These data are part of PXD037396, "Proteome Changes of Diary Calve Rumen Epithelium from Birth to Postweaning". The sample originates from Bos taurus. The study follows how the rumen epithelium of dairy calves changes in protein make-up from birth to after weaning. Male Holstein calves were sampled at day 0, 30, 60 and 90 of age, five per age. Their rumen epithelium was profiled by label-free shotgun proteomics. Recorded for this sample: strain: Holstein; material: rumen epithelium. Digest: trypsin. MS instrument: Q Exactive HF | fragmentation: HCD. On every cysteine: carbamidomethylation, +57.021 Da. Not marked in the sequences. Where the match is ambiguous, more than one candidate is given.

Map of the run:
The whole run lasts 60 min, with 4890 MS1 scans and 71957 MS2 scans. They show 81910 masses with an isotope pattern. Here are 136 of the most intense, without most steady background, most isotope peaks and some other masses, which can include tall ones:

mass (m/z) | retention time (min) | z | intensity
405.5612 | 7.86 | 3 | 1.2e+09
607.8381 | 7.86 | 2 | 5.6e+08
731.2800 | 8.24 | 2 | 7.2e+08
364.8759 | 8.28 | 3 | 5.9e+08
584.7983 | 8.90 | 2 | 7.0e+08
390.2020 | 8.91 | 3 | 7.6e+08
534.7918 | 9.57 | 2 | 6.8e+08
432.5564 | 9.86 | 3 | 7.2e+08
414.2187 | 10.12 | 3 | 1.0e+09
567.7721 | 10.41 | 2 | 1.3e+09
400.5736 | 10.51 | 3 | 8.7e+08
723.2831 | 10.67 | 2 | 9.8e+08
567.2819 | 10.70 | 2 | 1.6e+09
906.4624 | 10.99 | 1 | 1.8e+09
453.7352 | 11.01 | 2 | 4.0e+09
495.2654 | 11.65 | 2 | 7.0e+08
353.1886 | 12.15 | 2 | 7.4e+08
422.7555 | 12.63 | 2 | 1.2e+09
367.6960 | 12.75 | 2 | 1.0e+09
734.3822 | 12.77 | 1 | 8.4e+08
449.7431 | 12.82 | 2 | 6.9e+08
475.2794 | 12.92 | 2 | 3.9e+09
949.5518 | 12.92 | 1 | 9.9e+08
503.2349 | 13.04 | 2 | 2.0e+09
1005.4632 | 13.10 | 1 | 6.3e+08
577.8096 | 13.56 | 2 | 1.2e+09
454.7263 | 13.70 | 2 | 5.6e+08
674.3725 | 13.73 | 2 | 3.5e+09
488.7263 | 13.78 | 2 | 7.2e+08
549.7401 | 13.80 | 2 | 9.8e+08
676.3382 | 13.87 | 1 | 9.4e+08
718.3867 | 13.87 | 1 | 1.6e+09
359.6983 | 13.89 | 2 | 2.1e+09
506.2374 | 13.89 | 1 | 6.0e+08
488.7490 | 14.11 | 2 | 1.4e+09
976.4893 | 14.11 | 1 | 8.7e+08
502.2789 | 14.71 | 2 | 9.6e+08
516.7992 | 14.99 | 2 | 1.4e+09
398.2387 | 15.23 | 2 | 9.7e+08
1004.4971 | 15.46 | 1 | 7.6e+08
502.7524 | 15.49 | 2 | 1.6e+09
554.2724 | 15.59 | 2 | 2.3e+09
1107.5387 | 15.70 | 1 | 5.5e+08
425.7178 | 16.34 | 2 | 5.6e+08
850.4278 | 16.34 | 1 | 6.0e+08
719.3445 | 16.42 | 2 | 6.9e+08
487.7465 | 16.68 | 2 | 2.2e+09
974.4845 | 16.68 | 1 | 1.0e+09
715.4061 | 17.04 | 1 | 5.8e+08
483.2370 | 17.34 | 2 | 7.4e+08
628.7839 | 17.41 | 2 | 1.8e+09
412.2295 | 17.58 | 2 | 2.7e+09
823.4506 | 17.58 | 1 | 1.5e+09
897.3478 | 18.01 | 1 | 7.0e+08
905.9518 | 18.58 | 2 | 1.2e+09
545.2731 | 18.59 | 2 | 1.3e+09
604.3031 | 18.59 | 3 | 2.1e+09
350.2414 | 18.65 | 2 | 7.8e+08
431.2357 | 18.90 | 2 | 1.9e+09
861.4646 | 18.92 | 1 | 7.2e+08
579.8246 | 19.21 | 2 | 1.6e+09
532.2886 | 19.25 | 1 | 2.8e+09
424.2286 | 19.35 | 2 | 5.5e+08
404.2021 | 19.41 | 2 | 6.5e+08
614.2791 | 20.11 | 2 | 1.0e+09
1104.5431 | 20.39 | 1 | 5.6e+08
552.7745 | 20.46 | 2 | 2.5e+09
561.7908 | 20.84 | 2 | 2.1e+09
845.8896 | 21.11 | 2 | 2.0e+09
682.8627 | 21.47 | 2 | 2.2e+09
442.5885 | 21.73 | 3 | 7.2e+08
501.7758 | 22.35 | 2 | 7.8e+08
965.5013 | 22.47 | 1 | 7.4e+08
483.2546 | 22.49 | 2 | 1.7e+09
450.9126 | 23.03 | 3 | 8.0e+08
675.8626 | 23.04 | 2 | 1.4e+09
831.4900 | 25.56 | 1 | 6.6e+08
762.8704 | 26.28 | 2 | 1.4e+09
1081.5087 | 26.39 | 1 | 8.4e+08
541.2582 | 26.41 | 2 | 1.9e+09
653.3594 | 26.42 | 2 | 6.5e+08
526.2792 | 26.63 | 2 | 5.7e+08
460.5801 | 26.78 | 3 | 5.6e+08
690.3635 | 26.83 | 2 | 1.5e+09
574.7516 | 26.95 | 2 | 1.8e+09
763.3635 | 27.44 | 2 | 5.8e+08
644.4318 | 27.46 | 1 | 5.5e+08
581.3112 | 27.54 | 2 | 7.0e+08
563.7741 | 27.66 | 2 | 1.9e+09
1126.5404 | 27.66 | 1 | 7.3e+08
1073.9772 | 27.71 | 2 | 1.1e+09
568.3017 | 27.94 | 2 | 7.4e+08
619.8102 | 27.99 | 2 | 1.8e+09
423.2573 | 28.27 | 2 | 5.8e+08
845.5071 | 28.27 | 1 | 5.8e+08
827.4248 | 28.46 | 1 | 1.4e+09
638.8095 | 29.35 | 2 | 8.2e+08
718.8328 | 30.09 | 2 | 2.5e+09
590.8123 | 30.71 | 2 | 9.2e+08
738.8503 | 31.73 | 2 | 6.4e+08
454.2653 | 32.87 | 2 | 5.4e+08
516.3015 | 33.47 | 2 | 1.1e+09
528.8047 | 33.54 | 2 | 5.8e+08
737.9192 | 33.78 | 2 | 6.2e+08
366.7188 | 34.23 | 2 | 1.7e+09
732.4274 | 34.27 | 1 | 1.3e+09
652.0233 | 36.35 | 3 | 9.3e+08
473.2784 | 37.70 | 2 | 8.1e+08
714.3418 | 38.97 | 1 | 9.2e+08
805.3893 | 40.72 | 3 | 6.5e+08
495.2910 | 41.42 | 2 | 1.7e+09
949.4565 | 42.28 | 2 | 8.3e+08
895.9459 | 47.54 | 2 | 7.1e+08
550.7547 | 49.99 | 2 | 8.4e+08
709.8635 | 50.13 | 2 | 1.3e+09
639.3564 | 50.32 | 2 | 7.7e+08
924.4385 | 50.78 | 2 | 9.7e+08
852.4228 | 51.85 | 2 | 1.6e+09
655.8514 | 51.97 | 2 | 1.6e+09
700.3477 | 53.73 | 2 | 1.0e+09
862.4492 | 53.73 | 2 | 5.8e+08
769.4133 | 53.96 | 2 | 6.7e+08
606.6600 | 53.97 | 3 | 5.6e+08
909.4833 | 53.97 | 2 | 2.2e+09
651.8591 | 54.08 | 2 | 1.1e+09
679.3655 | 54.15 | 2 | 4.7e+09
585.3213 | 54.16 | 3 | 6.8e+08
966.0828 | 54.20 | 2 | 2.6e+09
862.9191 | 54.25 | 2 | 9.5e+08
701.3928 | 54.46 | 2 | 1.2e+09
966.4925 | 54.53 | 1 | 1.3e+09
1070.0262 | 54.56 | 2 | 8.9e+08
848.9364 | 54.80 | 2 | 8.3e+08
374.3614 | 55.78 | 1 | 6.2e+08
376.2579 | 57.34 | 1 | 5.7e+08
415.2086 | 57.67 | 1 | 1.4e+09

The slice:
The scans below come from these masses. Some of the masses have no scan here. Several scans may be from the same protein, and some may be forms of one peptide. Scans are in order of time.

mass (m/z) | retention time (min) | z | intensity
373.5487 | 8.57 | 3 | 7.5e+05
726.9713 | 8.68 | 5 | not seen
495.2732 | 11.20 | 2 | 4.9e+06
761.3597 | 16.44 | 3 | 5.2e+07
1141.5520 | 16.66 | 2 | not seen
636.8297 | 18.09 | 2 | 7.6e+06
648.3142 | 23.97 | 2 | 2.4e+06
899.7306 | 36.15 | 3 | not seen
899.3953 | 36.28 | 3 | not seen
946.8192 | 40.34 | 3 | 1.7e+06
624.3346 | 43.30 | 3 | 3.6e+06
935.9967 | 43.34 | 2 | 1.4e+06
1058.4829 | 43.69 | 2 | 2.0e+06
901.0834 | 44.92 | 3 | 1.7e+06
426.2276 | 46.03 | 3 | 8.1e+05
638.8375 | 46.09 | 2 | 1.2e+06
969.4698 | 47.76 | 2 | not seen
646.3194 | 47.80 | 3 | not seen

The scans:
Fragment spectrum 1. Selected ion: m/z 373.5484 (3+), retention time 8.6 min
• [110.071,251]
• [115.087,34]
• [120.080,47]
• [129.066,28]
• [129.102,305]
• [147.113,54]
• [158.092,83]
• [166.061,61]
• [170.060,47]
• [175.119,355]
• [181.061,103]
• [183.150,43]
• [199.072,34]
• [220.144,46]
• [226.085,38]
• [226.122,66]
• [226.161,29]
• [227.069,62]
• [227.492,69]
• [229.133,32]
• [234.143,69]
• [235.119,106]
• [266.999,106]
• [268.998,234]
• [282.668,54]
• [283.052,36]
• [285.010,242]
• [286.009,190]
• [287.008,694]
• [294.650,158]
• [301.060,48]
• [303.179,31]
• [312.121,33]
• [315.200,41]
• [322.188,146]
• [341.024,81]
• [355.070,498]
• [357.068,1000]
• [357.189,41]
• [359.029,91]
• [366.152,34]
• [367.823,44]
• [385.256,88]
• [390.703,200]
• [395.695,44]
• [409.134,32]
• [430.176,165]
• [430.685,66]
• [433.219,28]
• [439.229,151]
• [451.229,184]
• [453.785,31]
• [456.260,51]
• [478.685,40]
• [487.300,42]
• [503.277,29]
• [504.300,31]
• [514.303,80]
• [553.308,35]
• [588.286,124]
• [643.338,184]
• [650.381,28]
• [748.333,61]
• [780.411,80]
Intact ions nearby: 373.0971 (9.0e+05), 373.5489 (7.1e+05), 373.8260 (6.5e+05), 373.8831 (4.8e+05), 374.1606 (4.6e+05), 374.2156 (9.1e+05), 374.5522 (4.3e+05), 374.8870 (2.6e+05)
Possible identities:
1) LKPHEEPLR - 0.99
Source protein: protein-tyrosine-phosphatase (PTPN9, F1N6W1)
Labelled peaks:
m/z 175.119: y1
m/z 385.256: y3
m/z 514.303: y4
m/z 643.338: y5
m/z 780.411: y6
m/z 390.703: y6^2+
m/z 439.229: y7^2+
m/z 503.277: y8^2+
m/z 303.179: b5^2+
m/z 158.092: y1-17
m/z 110.071: immonium H

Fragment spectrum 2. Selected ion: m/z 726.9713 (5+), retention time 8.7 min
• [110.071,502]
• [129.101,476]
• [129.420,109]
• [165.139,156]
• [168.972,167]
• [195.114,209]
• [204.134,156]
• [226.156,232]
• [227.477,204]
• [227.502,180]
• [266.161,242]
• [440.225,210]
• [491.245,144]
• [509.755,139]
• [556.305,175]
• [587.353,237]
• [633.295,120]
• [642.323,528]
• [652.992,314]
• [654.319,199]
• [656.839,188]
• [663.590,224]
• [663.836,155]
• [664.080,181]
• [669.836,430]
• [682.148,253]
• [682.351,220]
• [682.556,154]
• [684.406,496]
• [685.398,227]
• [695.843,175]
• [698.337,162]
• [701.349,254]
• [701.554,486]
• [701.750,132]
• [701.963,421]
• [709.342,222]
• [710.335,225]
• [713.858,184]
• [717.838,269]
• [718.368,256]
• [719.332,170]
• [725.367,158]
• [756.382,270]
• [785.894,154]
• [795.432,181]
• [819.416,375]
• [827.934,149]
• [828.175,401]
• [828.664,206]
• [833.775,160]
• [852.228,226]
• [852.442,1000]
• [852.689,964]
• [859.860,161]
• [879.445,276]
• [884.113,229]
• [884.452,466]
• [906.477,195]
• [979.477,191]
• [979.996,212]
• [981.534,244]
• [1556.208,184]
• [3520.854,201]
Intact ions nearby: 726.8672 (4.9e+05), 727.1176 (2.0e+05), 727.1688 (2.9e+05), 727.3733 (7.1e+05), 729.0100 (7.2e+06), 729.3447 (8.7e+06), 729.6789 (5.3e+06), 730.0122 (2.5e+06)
Possible identities:
1) KPPPAPQQHPPPPAPHPQQQHPPQHPQNQAHGK - 0.90
Source protein: Cytoskeleton associated protein 4 (CKAP4, F1ME65)
Labelled peaks:
m/z 204.134: y2
m/z 654.319: y6
m/z 879.445: y8
m/z 440.225: y8^2+
m/z 669.836: y12^2+
m/z 652.992: y17^3+
m/z 819.416: y22^3+
m/z 884.113: y24^3+
m/z 226.156: b2
m/z 981.534: b9
m/z 129.101: y1-18
m/z 110.071: immonium H
m/z 884.452: y24^3+ isotope

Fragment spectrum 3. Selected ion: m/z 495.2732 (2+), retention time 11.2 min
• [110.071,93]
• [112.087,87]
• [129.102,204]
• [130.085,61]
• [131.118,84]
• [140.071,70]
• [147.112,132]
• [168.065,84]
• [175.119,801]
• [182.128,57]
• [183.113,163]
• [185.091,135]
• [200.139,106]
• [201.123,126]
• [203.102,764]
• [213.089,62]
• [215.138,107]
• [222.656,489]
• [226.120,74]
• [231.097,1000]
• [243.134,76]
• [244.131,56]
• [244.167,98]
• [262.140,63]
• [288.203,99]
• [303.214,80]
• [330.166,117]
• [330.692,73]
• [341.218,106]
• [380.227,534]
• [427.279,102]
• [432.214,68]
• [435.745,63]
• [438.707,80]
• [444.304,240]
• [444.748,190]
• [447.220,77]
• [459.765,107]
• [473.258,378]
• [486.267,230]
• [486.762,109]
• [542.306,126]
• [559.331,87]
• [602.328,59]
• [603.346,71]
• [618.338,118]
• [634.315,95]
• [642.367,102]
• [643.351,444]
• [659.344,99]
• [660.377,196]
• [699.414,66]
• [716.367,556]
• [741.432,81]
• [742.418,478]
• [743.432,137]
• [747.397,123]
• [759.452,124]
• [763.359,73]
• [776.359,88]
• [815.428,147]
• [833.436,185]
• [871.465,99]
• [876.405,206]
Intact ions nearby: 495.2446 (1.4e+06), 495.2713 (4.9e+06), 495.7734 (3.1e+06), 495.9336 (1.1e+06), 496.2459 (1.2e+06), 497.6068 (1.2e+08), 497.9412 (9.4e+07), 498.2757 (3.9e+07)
Possible identities:
1) TEVTDLRR - 0.99
Source protein: Keratin, type I cytoskeletal 19 (KRT19, P08728) (or a close relative)
Labelled peaks:
m/z 175.119: y1
m/z 444.304: y3
m/z 559.331: y4
m/z 660.377: y5
m/z 330.692: y5^2+
m/z 759.452: y6
m/z 380.227: y6^2+
m/z 444.748: y7^2+
m/z 231.097: b2
m/z 330.166: b3
m/z 815.428: b7
m/z 427.279: y3-17
m/z 542.306: y4-17
m/z 642.367: y5-18
m/z 643.351: y5-17
m/z 741.432: y6-18
m/z 742.418: y6-17
m/z 871.465: y7-17
m/z 435.745: y7-18^2+
m/z 213.089: b2-18
m/z 203.102: a2
m/z 486.267: p-18^2+
m/z 486.762: p-17^2+
m/z 183.113: int(VT-18)
m/z 201.123: int(VT)
m/z 112.087: immonium R-17

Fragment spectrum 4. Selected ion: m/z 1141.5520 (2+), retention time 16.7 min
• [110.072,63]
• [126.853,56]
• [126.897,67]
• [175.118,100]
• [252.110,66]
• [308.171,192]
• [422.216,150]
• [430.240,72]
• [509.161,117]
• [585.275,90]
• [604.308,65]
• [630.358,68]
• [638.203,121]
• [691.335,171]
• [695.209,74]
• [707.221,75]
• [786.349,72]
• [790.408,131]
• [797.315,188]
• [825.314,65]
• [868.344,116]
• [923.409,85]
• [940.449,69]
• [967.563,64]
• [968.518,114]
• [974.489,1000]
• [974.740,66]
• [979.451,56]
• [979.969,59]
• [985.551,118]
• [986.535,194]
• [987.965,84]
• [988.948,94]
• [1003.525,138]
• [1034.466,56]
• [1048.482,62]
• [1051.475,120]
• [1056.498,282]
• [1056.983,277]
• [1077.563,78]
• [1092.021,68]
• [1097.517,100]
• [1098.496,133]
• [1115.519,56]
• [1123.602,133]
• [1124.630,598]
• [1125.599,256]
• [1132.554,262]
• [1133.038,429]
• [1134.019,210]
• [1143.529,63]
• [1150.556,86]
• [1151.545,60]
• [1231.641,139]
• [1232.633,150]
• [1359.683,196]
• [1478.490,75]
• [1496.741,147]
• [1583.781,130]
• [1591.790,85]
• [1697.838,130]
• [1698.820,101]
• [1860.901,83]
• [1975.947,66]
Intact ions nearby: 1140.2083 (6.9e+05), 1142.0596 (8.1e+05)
Possible identities:
1) VAHNYNSHQVENVVSSSGPTR - 0.99
Source protein: Laminin subunit beta 3 (LAMB3, F1MMK1)
Labelled peaks:
m/z 175.118: y1
m/z 430.240: y4
m/z 604.308: y6
m/z 691.335: y7
m/z 790.408: y8
m/z 1003.525: y10
m/z 1132.554: y11
m/z 1231.641: y12
m/z 1359.683: y13
m/z 1496.741: y14
m/z 1583.781: y15
m/z 1697.838: y16
m/z 1860.901: y17
m/z 987.965: y18^2+
m/z 1056.498: y19^2+
m/z 1092.021: y20^2+
m/z 308.171: b3
m/z 422.216: b4
m/z 585.275: b5
m/z 786.349: b7
m/z 923.409: b8
m/z 1051.475: b9
m/z 1150.556: b10
m/z 1591.790: b14
m/z 1115.519: y11-17
m/z 979.451: y18-17^2+
m/z 1133.038: p-17^2+
m/z 252.110: int(HN)
m/z 110.072: immonium H

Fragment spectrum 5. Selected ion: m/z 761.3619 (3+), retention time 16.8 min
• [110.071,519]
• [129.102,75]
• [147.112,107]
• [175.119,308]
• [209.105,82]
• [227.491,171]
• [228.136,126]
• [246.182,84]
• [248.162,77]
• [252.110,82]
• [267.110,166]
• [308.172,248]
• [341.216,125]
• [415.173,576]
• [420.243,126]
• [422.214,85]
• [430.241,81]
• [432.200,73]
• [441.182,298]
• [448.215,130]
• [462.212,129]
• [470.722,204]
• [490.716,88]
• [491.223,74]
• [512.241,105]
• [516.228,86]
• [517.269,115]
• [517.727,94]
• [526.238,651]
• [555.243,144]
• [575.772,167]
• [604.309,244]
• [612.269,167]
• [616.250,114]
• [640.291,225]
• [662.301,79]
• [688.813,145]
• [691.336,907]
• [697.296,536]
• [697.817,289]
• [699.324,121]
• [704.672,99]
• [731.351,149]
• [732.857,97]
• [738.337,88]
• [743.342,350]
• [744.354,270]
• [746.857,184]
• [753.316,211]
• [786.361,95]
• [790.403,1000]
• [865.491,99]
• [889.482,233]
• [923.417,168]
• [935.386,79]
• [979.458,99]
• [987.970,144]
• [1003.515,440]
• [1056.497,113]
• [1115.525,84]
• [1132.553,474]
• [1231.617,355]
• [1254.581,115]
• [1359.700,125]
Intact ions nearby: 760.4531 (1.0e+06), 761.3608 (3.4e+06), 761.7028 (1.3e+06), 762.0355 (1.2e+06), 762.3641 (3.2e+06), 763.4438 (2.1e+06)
Same neutral mass as scan 4, at another charge and at about the same time. Recurring here: that scan's y7, y8, y10, y11, y12, y13, y18^2+ and y19^2+.
Possible identities:
1) VAHNYNSHQVENVVSSSGPTR - 0.90
Source protein: Laminin subunit beta 3 (LAMB3, F1MMK1)
Labelled peaks:
m/z 175.119: y1
m/z 430.241: y4
m/z 517.269: y5
m/z 604.309: y6
m/z 691.336: y7
m/z 790.403: y8
m/z 889.482: y9
m/z 1003.515: y10
m/z 1132.553: y11
m/z 1231.617: y12
m/z 1359.700: y13
m/z 987.970: y18^2+
m/z 1056.497: y19^2+
m/z 308.172: b3
m/z 422.214: b4
m/z 699.324: b6
m/z 786.361: b7
m/z 923.417: b8
m/z 462.212: b8^2+
m/z 526.238: b9^2+
m/z 575.772: b10^2+
m/z 640.291: b11^2+
m/z 746.857: b13^2+
m/z 1115.525: y11-17
m/z 979.458: y18-17^2+
m/z 517.727: b9-17^2+
m/z 688.813: b12-17^2+
m/z 738.337: b13-17^2+
m/z 209.105: int(AH)
m/z 228.136: int(QV)
m/z 252.110: int(HN)
m/z 415.173: int(HNY)
m/z 110.071: immonium H

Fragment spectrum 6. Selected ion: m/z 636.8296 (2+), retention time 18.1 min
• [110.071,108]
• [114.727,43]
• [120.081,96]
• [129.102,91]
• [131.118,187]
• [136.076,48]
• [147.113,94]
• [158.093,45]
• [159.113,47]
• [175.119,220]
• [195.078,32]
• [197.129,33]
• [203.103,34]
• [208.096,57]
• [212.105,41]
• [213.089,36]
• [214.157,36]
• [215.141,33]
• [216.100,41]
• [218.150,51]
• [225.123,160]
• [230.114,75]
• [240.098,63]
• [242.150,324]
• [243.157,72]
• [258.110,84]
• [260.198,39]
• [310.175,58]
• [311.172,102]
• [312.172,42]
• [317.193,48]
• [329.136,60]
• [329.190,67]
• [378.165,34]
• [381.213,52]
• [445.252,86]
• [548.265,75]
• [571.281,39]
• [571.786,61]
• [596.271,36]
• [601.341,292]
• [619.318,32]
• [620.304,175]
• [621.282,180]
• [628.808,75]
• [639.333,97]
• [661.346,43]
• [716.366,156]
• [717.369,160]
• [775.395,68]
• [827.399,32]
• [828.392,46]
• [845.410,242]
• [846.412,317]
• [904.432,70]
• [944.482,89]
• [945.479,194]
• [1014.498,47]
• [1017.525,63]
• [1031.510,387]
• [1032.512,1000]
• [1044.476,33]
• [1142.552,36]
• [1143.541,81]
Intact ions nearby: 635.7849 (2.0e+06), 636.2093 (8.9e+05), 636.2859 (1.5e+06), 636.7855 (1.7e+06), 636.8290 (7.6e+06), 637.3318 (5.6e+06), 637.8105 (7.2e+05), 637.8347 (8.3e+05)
Possible identities:
1) LQSVEDGVQAAR - 0.99
Source protein: Cytoskeleton associated protein 4 (CKAP4, F1ME65)
Labelled peaks:
m/z 175.119: y1
m/z 317.193: y3
m/z 445.252: y4
m/z 601.341: y6
m/z 716.366: y7
m/z 845.410: y8
m/z 944.482: y9
m/z 1031.510: y10
m/z 242.150: b2
m/z 158.093: y1-17
m/z 827.399: y8-18
m/z 828.392: y8-17
m/z 1142.552: y11-17
m/z 571.281: y11-18^2+
m/z 225.123: b2-17
m/z 311.172: b3-18
m/z 214.157: a2

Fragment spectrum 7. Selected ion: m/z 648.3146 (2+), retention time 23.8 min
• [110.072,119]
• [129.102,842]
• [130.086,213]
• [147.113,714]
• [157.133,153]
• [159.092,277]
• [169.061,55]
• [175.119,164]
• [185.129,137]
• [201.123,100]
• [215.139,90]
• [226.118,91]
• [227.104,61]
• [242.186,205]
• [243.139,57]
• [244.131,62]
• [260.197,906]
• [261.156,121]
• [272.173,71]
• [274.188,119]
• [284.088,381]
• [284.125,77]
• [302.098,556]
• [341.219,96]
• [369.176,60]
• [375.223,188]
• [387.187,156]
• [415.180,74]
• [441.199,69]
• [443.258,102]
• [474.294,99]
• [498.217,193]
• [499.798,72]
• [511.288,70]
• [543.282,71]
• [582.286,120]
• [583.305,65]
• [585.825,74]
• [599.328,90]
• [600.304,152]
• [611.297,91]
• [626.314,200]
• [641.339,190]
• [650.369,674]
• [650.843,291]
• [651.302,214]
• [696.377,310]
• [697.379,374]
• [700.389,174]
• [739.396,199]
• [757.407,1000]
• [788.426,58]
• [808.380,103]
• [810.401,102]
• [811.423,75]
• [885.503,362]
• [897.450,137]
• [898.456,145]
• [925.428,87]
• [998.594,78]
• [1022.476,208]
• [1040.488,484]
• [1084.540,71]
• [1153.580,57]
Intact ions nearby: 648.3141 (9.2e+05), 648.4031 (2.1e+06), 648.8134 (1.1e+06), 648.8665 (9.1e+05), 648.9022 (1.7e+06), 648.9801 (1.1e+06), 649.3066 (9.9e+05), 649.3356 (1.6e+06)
Possible identities: unassigned

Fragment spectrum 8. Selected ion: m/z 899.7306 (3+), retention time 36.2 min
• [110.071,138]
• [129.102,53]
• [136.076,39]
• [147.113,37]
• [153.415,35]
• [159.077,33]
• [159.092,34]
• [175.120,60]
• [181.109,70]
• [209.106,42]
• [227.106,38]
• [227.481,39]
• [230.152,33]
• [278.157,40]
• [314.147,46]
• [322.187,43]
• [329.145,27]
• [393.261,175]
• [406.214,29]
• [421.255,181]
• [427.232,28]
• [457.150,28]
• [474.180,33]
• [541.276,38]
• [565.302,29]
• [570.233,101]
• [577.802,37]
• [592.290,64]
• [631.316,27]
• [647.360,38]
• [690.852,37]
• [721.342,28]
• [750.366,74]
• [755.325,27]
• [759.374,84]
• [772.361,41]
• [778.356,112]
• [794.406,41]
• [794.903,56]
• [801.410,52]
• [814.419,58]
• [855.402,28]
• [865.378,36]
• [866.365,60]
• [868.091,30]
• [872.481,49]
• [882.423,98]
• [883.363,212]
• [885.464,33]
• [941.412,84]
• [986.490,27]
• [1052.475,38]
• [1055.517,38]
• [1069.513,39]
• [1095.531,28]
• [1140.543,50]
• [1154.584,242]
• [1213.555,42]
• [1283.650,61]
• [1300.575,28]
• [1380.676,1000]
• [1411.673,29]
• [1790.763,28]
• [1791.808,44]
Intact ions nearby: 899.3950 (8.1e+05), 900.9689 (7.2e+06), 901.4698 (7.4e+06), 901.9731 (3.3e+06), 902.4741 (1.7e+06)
Possible identities:
1) ASSTCGLTKPETYCAQYGEWQMK as its M+1 isotope - 0.90
Source protein: Laminin subunit beta 3 (LAMB3, F1MMK1)
Labelled peaks:
m/z 147.113: y1
m/z 278.157: y2
m/z 406.214: y3
m/z 592.290: y4
m/z 721.342: y5
m/z 778.356: y6
m/z 941.412: y7
m/z 1790.763: y14
m/z 159.077: b2
m/z 129.102: y1-18
m/z 329.145: b4-18
m/z 136.076: immonium Y
m/z 159.092: immonium W

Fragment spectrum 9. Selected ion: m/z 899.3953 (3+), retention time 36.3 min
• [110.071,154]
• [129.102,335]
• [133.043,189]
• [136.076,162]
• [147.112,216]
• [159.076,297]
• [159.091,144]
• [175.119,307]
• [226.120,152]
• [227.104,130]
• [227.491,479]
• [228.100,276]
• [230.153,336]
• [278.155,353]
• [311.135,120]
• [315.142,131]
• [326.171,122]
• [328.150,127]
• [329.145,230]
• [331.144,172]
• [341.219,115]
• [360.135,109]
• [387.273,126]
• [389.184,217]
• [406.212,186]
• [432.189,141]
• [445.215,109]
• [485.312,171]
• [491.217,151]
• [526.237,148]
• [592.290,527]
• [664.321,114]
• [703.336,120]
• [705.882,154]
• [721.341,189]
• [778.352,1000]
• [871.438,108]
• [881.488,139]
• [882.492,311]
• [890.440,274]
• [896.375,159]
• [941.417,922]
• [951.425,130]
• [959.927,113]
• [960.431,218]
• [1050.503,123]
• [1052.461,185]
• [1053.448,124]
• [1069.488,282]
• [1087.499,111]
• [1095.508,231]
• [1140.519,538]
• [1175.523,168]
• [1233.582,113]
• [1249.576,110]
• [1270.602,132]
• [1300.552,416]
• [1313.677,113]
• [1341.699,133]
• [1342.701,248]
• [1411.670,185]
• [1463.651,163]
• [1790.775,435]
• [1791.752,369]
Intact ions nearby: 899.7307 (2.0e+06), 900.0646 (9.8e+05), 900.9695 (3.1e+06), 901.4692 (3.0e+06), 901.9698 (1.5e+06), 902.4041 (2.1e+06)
Possible identities:
1) ASSTCGLTKPETYCAQYGEWQMK - 0.99
Source protein: Laminin subunit beta 3 (LAMB3, F1MMK1)
Labelled peaks:
m/z 147.112: y1
m/z 278.155: y2
m/z 406.212: y3
m/z 592.290: y4
m/z 721.341: y5
m/z 941.417: y7
m/z 1069.488: y8
m/z 1140.519: y9
m/z 1300.552: y10
m/z 1790.775: y14
m/z 1095.508: y18^2+
m/z 1175.523: y19^2+
m/z 159.076: b2
m/z 778.352: b8
m/z 1233.582: b12
m/z 959.927: b17^2+
m/z 129.102: y1-18
m/z 389.184: y3-17
m/z 703.336: y5-18
m/z 1052.461: y8-17
m/z 526.237: y8-18^2+
m/z 228.100: b3-18
m/z 329.145: b4-18
m/z 445.215: b9-17^2+
m/z 951.425: b17-17^2+
m/z 227.104: int(PE)
m/z 230.153: int(TK)
m/z 328.150: int(PET)
m/z 331.144: int(CGL)
m/z 360.135: int(CAQ)
m/z 491.217: int(PETY)
m/z 133.043: immonium C(cam)
m/z 136.076: immonium Y
m/z 159.091: immonium W
m/z 960.431: b17^2+ isotope

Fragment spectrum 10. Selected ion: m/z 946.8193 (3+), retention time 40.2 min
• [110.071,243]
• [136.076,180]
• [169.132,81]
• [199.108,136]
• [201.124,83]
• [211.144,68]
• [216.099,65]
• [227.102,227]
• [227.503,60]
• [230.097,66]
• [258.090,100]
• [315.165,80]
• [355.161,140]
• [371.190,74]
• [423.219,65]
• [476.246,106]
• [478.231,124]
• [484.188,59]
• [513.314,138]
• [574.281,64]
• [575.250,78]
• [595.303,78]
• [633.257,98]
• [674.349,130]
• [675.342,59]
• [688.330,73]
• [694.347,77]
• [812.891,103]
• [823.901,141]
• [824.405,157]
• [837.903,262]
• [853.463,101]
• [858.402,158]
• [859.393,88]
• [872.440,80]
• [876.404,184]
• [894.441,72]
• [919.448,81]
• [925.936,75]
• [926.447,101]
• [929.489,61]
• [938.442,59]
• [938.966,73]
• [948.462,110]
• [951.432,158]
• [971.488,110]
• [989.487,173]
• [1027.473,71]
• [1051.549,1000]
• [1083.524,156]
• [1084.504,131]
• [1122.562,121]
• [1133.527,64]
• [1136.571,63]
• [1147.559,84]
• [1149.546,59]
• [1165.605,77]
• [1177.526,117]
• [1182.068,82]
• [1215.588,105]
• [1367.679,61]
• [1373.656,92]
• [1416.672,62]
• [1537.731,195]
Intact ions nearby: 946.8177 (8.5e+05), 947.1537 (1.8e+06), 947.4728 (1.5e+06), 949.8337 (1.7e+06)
Possible identities:
1) [Gln->pyro-Glu]-QLPTATPDKTEVTGDHIPTPQDLPQR - 0.90
Source protein: cAMP-regulated phosphoprotein 19 (ARPP19, Q28055)
Labelled peaks:
m/z 513.314: y4
m/z 853.463: y7
m/z 1051.549: y9
m/z 1122.562: y20^2+
m/z 423.219: b4
m/z 595.303: b6
m/z 1537.731: b15
m/z 837.903: b16^2+
m/z 894.441: b17^2+
m/z 476.246: b5-18
m/z 674.349: b7-18
m/z 675.342: b7-17
m/z 1147.559: b11-18
m/z 574.281: b11-18^2+
m/z 371.190: int(PTAT)
m/z 110.071: immonium H

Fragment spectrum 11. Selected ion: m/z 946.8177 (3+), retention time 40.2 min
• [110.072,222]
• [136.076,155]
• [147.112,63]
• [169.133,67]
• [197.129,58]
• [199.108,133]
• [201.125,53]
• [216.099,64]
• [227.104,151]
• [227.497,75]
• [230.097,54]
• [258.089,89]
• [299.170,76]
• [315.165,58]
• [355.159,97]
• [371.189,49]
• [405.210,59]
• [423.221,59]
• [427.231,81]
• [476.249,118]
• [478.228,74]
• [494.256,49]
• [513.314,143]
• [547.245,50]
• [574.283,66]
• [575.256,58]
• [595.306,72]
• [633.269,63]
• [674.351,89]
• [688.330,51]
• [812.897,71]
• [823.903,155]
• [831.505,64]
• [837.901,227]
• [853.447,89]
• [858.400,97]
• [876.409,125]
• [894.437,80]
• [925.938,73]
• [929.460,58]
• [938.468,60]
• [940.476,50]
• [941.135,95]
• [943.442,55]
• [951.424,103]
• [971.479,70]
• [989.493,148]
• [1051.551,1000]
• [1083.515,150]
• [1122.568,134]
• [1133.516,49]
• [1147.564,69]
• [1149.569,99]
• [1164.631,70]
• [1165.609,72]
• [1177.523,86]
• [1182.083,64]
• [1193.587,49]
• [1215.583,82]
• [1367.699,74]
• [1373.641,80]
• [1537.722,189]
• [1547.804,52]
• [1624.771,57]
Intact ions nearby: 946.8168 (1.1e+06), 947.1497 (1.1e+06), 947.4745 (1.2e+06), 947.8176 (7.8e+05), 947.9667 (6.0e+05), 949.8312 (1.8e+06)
Same precursor as scan 10 and at about the same time. Shared peaks include that scan's b6, b15, b16^2+, b17^2+, y4, y7, y9 and y20^2+.
Possible identities:
1) [Gln->pyro-Glu]-QLPTATPDKTEVTGDHIPTPQDLPQR - 0.90
Source protein: cAMP-regulated phosphoprotein 19 (ARPP19, Q28055)
Labelled peaks:
m/z 513.314: y4
m/z 853.447: y7
m/z 427.231: y7^2+
m/z 1051.551: y9
m/z 1164.631: y10
m/z 1122.568: y20^2+
m/z 423.221: b4
m/z 494.256: b5
m/z 595.306: b6
m/z 1537.722: b15
m/z 837.901: b16^2+
m/z 894.437: b17^2+
m/z 405.210: b4-18
m/z 476.249: b5-18
m/z 674.351: b7-18
m/z 1147.564: b11-18
m/z 574.283: b11-18^2+
m/z 197.129: a2
m/z 941.135: p-17^3+
m/z 199.108: int(PT)
m/z 371.189: int(PTAT)
m/z 110.072: immonium H

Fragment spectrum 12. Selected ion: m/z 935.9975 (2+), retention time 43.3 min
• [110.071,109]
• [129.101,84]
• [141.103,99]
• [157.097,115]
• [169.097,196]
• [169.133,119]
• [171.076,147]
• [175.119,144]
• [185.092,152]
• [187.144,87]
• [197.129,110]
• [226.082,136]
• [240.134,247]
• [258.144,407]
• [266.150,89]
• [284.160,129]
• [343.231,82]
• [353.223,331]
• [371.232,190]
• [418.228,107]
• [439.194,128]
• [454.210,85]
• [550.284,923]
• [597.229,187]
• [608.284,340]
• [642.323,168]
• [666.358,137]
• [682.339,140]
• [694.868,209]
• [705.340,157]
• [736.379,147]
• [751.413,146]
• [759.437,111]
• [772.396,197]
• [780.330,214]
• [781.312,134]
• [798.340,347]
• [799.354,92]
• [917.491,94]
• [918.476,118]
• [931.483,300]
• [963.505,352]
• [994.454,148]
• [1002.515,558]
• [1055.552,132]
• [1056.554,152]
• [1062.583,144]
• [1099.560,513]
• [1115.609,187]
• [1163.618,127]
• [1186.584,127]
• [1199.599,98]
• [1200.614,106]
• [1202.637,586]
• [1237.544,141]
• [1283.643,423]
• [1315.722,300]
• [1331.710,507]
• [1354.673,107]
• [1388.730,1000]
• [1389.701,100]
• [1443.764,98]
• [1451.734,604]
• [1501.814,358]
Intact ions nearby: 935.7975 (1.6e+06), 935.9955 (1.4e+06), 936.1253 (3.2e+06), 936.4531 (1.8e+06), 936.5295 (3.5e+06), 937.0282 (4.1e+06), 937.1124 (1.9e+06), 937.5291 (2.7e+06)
Possible identities:
1) GLGEAQLSLAGDVDELKR - 0.90
Source protein: Cytoskeleton associated protein 4 (CKAP4, F1ME65)
Labelled peaks:
m/z 175.119: y1
m/z 759.437: y6
m/z 931.483: y8
m/z 1002.515: y9
m/z 1115.609: y10
m/z 1202.637: y11
m/z 1315.722: y12

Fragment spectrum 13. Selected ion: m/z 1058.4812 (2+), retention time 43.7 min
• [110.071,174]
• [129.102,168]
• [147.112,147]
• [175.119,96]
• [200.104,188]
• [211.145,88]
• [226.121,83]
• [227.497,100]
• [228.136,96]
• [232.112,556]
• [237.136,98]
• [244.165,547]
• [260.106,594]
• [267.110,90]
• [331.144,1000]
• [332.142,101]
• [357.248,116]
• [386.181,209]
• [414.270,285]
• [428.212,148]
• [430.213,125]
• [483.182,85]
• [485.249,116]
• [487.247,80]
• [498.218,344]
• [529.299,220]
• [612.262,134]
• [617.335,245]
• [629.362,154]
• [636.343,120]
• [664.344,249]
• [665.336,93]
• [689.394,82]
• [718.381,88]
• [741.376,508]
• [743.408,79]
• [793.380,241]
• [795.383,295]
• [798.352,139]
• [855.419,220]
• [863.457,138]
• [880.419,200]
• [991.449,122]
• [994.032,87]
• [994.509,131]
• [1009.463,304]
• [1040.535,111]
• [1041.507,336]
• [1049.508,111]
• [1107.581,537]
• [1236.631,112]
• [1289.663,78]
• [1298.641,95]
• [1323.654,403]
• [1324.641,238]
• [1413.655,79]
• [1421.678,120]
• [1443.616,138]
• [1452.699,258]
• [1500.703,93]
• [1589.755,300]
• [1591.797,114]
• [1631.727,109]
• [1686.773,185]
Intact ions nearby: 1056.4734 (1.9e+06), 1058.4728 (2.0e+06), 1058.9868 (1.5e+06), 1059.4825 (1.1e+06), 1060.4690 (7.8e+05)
Possible identities:
1) CVAVGESDGSIWNPDGIDPK - 0.98
Source protein: a variant or close relative of Glutamate dehydrogenase 1, mitochondrial (GLUD1, P00366)
Labelled peaks:
m/z 147.112: y1
m/z 244.165: y2
m/z 529.299: y5
m/z 741.376: y7
m/z 855.419: y8
m/z 1041.507: y9
m/z 1298.641: y12
m/z 1413.655: y13
m/z 1500.703: y14
m/z 1686.773: y16
m/z 260.106: b2
m/z 331.144: b3
m/z 430.213: b4
m/z 129.102: y1-18
m/z 232.112: a2
m/z 228.136: int(AVG)
m/z 498.218: int(PDGID)

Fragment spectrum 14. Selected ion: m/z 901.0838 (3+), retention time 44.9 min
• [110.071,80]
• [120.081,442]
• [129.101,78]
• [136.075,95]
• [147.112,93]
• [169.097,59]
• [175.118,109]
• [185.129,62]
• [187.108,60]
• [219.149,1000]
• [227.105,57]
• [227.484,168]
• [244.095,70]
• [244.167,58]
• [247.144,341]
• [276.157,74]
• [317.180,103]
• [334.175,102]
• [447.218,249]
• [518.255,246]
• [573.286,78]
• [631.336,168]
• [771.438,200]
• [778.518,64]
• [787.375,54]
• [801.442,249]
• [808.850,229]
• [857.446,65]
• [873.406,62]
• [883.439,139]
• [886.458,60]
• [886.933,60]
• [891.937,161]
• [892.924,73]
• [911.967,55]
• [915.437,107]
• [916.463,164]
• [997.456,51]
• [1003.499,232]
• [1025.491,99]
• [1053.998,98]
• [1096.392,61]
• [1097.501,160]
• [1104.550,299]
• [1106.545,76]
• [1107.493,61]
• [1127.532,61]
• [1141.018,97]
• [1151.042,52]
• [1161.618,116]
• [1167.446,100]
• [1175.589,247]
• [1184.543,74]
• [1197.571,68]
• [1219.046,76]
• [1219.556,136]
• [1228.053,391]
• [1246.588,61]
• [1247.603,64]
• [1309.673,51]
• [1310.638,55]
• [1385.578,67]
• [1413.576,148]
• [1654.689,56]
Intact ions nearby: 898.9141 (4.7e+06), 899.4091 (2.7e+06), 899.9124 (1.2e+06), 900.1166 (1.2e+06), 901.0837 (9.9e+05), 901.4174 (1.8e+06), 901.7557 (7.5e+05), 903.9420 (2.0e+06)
Possible identities: unknown

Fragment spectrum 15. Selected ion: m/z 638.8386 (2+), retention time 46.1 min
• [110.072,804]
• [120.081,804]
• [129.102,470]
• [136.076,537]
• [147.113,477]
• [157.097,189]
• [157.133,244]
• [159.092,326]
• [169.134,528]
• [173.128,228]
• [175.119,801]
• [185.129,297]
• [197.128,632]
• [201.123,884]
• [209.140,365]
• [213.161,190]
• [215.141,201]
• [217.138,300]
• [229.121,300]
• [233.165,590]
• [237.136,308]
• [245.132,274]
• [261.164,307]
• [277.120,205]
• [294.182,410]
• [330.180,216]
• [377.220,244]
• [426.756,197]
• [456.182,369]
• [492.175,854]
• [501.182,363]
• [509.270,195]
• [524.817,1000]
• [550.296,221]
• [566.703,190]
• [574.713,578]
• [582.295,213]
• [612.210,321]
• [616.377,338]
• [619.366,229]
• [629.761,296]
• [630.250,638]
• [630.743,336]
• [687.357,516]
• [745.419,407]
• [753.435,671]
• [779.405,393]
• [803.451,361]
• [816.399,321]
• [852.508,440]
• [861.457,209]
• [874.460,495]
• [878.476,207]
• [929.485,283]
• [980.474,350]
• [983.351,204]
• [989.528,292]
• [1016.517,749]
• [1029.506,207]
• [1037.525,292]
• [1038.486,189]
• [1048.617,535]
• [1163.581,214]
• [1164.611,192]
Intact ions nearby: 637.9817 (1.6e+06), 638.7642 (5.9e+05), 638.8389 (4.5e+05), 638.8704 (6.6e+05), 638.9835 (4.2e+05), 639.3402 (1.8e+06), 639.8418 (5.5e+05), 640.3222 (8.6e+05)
Possible identities:
1) IFSLEHDIFR - 0.99
Source protein: Long-chain specific acyl-CoA dehydrogenase, mitochondrial (ACADL, A0AAA9U0U6)
Labelled peaks:
m/z 175.119: y1
m/z 550.296: y4
m/z 687.357: y5
m/z 816.399: y6
m/z 929.485: y7
m/z 1016.517: y8
m/z 1163.581: y9
m/z 582.295: y9^2+
m/z 330.180: b3-18
m/z 233.165: a2
m/z 110.072: immonium H
m/z 120.081: immonium F

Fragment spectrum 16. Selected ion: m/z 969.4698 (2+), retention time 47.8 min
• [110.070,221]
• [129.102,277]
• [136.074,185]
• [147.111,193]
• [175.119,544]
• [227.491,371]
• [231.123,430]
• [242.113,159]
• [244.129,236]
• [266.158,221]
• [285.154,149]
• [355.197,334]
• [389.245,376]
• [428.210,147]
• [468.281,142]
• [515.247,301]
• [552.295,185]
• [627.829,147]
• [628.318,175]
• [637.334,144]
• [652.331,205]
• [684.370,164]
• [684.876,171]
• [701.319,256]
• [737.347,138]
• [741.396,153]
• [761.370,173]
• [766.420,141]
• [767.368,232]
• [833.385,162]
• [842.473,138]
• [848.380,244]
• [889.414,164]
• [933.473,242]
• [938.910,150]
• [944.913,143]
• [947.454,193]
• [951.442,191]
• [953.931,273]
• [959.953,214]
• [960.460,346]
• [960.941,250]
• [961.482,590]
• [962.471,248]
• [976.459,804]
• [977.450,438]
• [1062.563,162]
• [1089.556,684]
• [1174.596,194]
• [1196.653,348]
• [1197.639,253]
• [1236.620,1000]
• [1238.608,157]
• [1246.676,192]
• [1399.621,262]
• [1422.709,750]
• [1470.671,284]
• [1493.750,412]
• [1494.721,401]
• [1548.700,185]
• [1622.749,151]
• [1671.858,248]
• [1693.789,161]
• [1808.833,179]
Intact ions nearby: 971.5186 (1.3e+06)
Possible identities:
1) KDAEAWFISQTEELNR as its M+1 isotope - 0.99
Source protein: Keratin, type I cytoskeletal 19 (KRT19, P08728) (or a close relative)
Labelled peaks:
m/z 175.119: y1
m/z 761.370: y6
m/z 976.459: y8
m/z 1089.556: y9
m/z 1236.620: y10
m/z 1422.709: y11
m/z 1493.750: y12
m/z 1622.749: y13
m/z 1693.789: y14
m/z 1808.833: y15
m/z 244.129: b2
m/z 515.247: b5
m/z 701.319: b6
m/z 848.380: b7
m/z 961.482: b8
m/z 959.953: p-18^2+
m/z 960.460: p-17^2+

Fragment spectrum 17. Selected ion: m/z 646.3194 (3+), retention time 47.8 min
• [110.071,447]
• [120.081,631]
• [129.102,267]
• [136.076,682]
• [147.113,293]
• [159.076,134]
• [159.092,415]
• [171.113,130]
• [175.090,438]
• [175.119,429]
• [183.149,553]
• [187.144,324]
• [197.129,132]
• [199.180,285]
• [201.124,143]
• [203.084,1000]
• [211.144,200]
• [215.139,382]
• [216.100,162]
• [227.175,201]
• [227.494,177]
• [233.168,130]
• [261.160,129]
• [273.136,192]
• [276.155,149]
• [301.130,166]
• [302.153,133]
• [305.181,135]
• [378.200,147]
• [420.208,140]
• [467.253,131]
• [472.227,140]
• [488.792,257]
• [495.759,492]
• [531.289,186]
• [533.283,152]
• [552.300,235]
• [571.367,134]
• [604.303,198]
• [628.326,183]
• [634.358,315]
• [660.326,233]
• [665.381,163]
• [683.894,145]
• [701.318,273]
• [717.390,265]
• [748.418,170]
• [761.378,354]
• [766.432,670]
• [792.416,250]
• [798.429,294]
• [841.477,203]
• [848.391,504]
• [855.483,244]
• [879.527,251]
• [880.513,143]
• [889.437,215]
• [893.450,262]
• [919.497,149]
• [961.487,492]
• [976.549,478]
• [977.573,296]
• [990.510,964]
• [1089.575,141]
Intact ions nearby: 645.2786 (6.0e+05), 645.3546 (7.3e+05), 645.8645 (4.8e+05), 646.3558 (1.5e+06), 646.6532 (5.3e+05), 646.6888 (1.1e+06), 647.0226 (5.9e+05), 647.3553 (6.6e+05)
Possible identities:
1) KDAEAWFISQTEELNR - 0.99
Source protein: Keratin, type I cytoskeletal 19 (KRT19, P08728) (or a close relative)
Labelled peaks:
m/z 175.119: y1
m/z 531.289: y4
m/z 660.326: y5
m/z 761.378: y6
m/z 889.437: y7
m/z 701.318: b6
m/z 848.391: b7
m/z 961.487: b8
m/z 120.081: immonium F
m/z 159.092: immonium W

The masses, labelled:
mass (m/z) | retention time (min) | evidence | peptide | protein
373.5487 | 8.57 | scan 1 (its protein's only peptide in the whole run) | LKPHEEPLR | PTPN9 (rests on one peptide)
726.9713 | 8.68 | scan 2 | KPPPAPQQHPPPPAPHPQQQHPPQHPQNQAHGK | CKAP4
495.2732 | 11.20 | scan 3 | TEVTDLRR | KRT19 (or a close relative)
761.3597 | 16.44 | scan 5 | VAHNYNSHQVENVVSSSGPTR | LAMB3
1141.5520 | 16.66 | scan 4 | VAHNYNSHQVENVVSSSGPTR | LAMB3
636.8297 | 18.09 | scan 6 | LQSVEDGVQAAR | CKAP4
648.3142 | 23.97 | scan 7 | unknown | -
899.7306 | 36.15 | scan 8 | ASSTCGLTKPETYCAQYGEWQMK as its M+1 isotope | LAMB3
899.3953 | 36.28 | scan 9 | ASSTCGLTKPETYCAQYGEWQMK | LAMB3
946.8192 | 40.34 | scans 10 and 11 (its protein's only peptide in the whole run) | [Gln->pyro-Glu]-QLPTATPDKTEVTGDHIPTPQDLPQR | ARPP19 (rests on one peptide)
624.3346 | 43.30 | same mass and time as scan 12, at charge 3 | GLGEAQLSLAGDVDELKR | CKAP4
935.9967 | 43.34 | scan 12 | GLGEAQLSLAGDVDELKR | CKAP4
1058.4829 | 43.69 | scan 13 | CVAVGESDGSIWNPDGIDPK | a variant or close relative of GLUD1
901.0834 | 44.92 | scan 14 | unknown | -
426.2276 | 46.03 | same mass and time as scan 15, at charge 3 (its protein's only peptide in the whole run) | IFSLEHDIFR | ACADL (rests on one peptide)
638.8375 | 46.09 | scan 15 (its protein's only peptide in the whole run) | IFSLEHDIFR | ACADL (rests on one peptide)
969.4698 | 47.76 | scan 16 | KDAEAWFISQTEELNR as its M+1 isotope | KRT19 (or a close relative)
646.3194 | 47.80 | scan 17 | KDAEAWFISQTEELNR | KRT19 (or a close relative)

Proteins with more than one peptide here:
- Scans 2, 6 and 12: 3 peptides of Cytoskeleton associated protein 4 (CKAP4, F1ME65). These scans cover residues 35-67, 403-414 and 464-481 of its 589 residues.
- Scans 3, 16 and 17: 2 peptides of Keratin, type I cytoskeletal 19 (KRT19, P08728). These scans cover residues 264-279 and 293-300 of its 399 residues.
- Scans 4, 5, 8 and 9: 2 peptides of Laminin subunit beta 3 (LAMB3, F1MMK1). These scans cover residues 43-65 and 73-93 of its 1172 residues.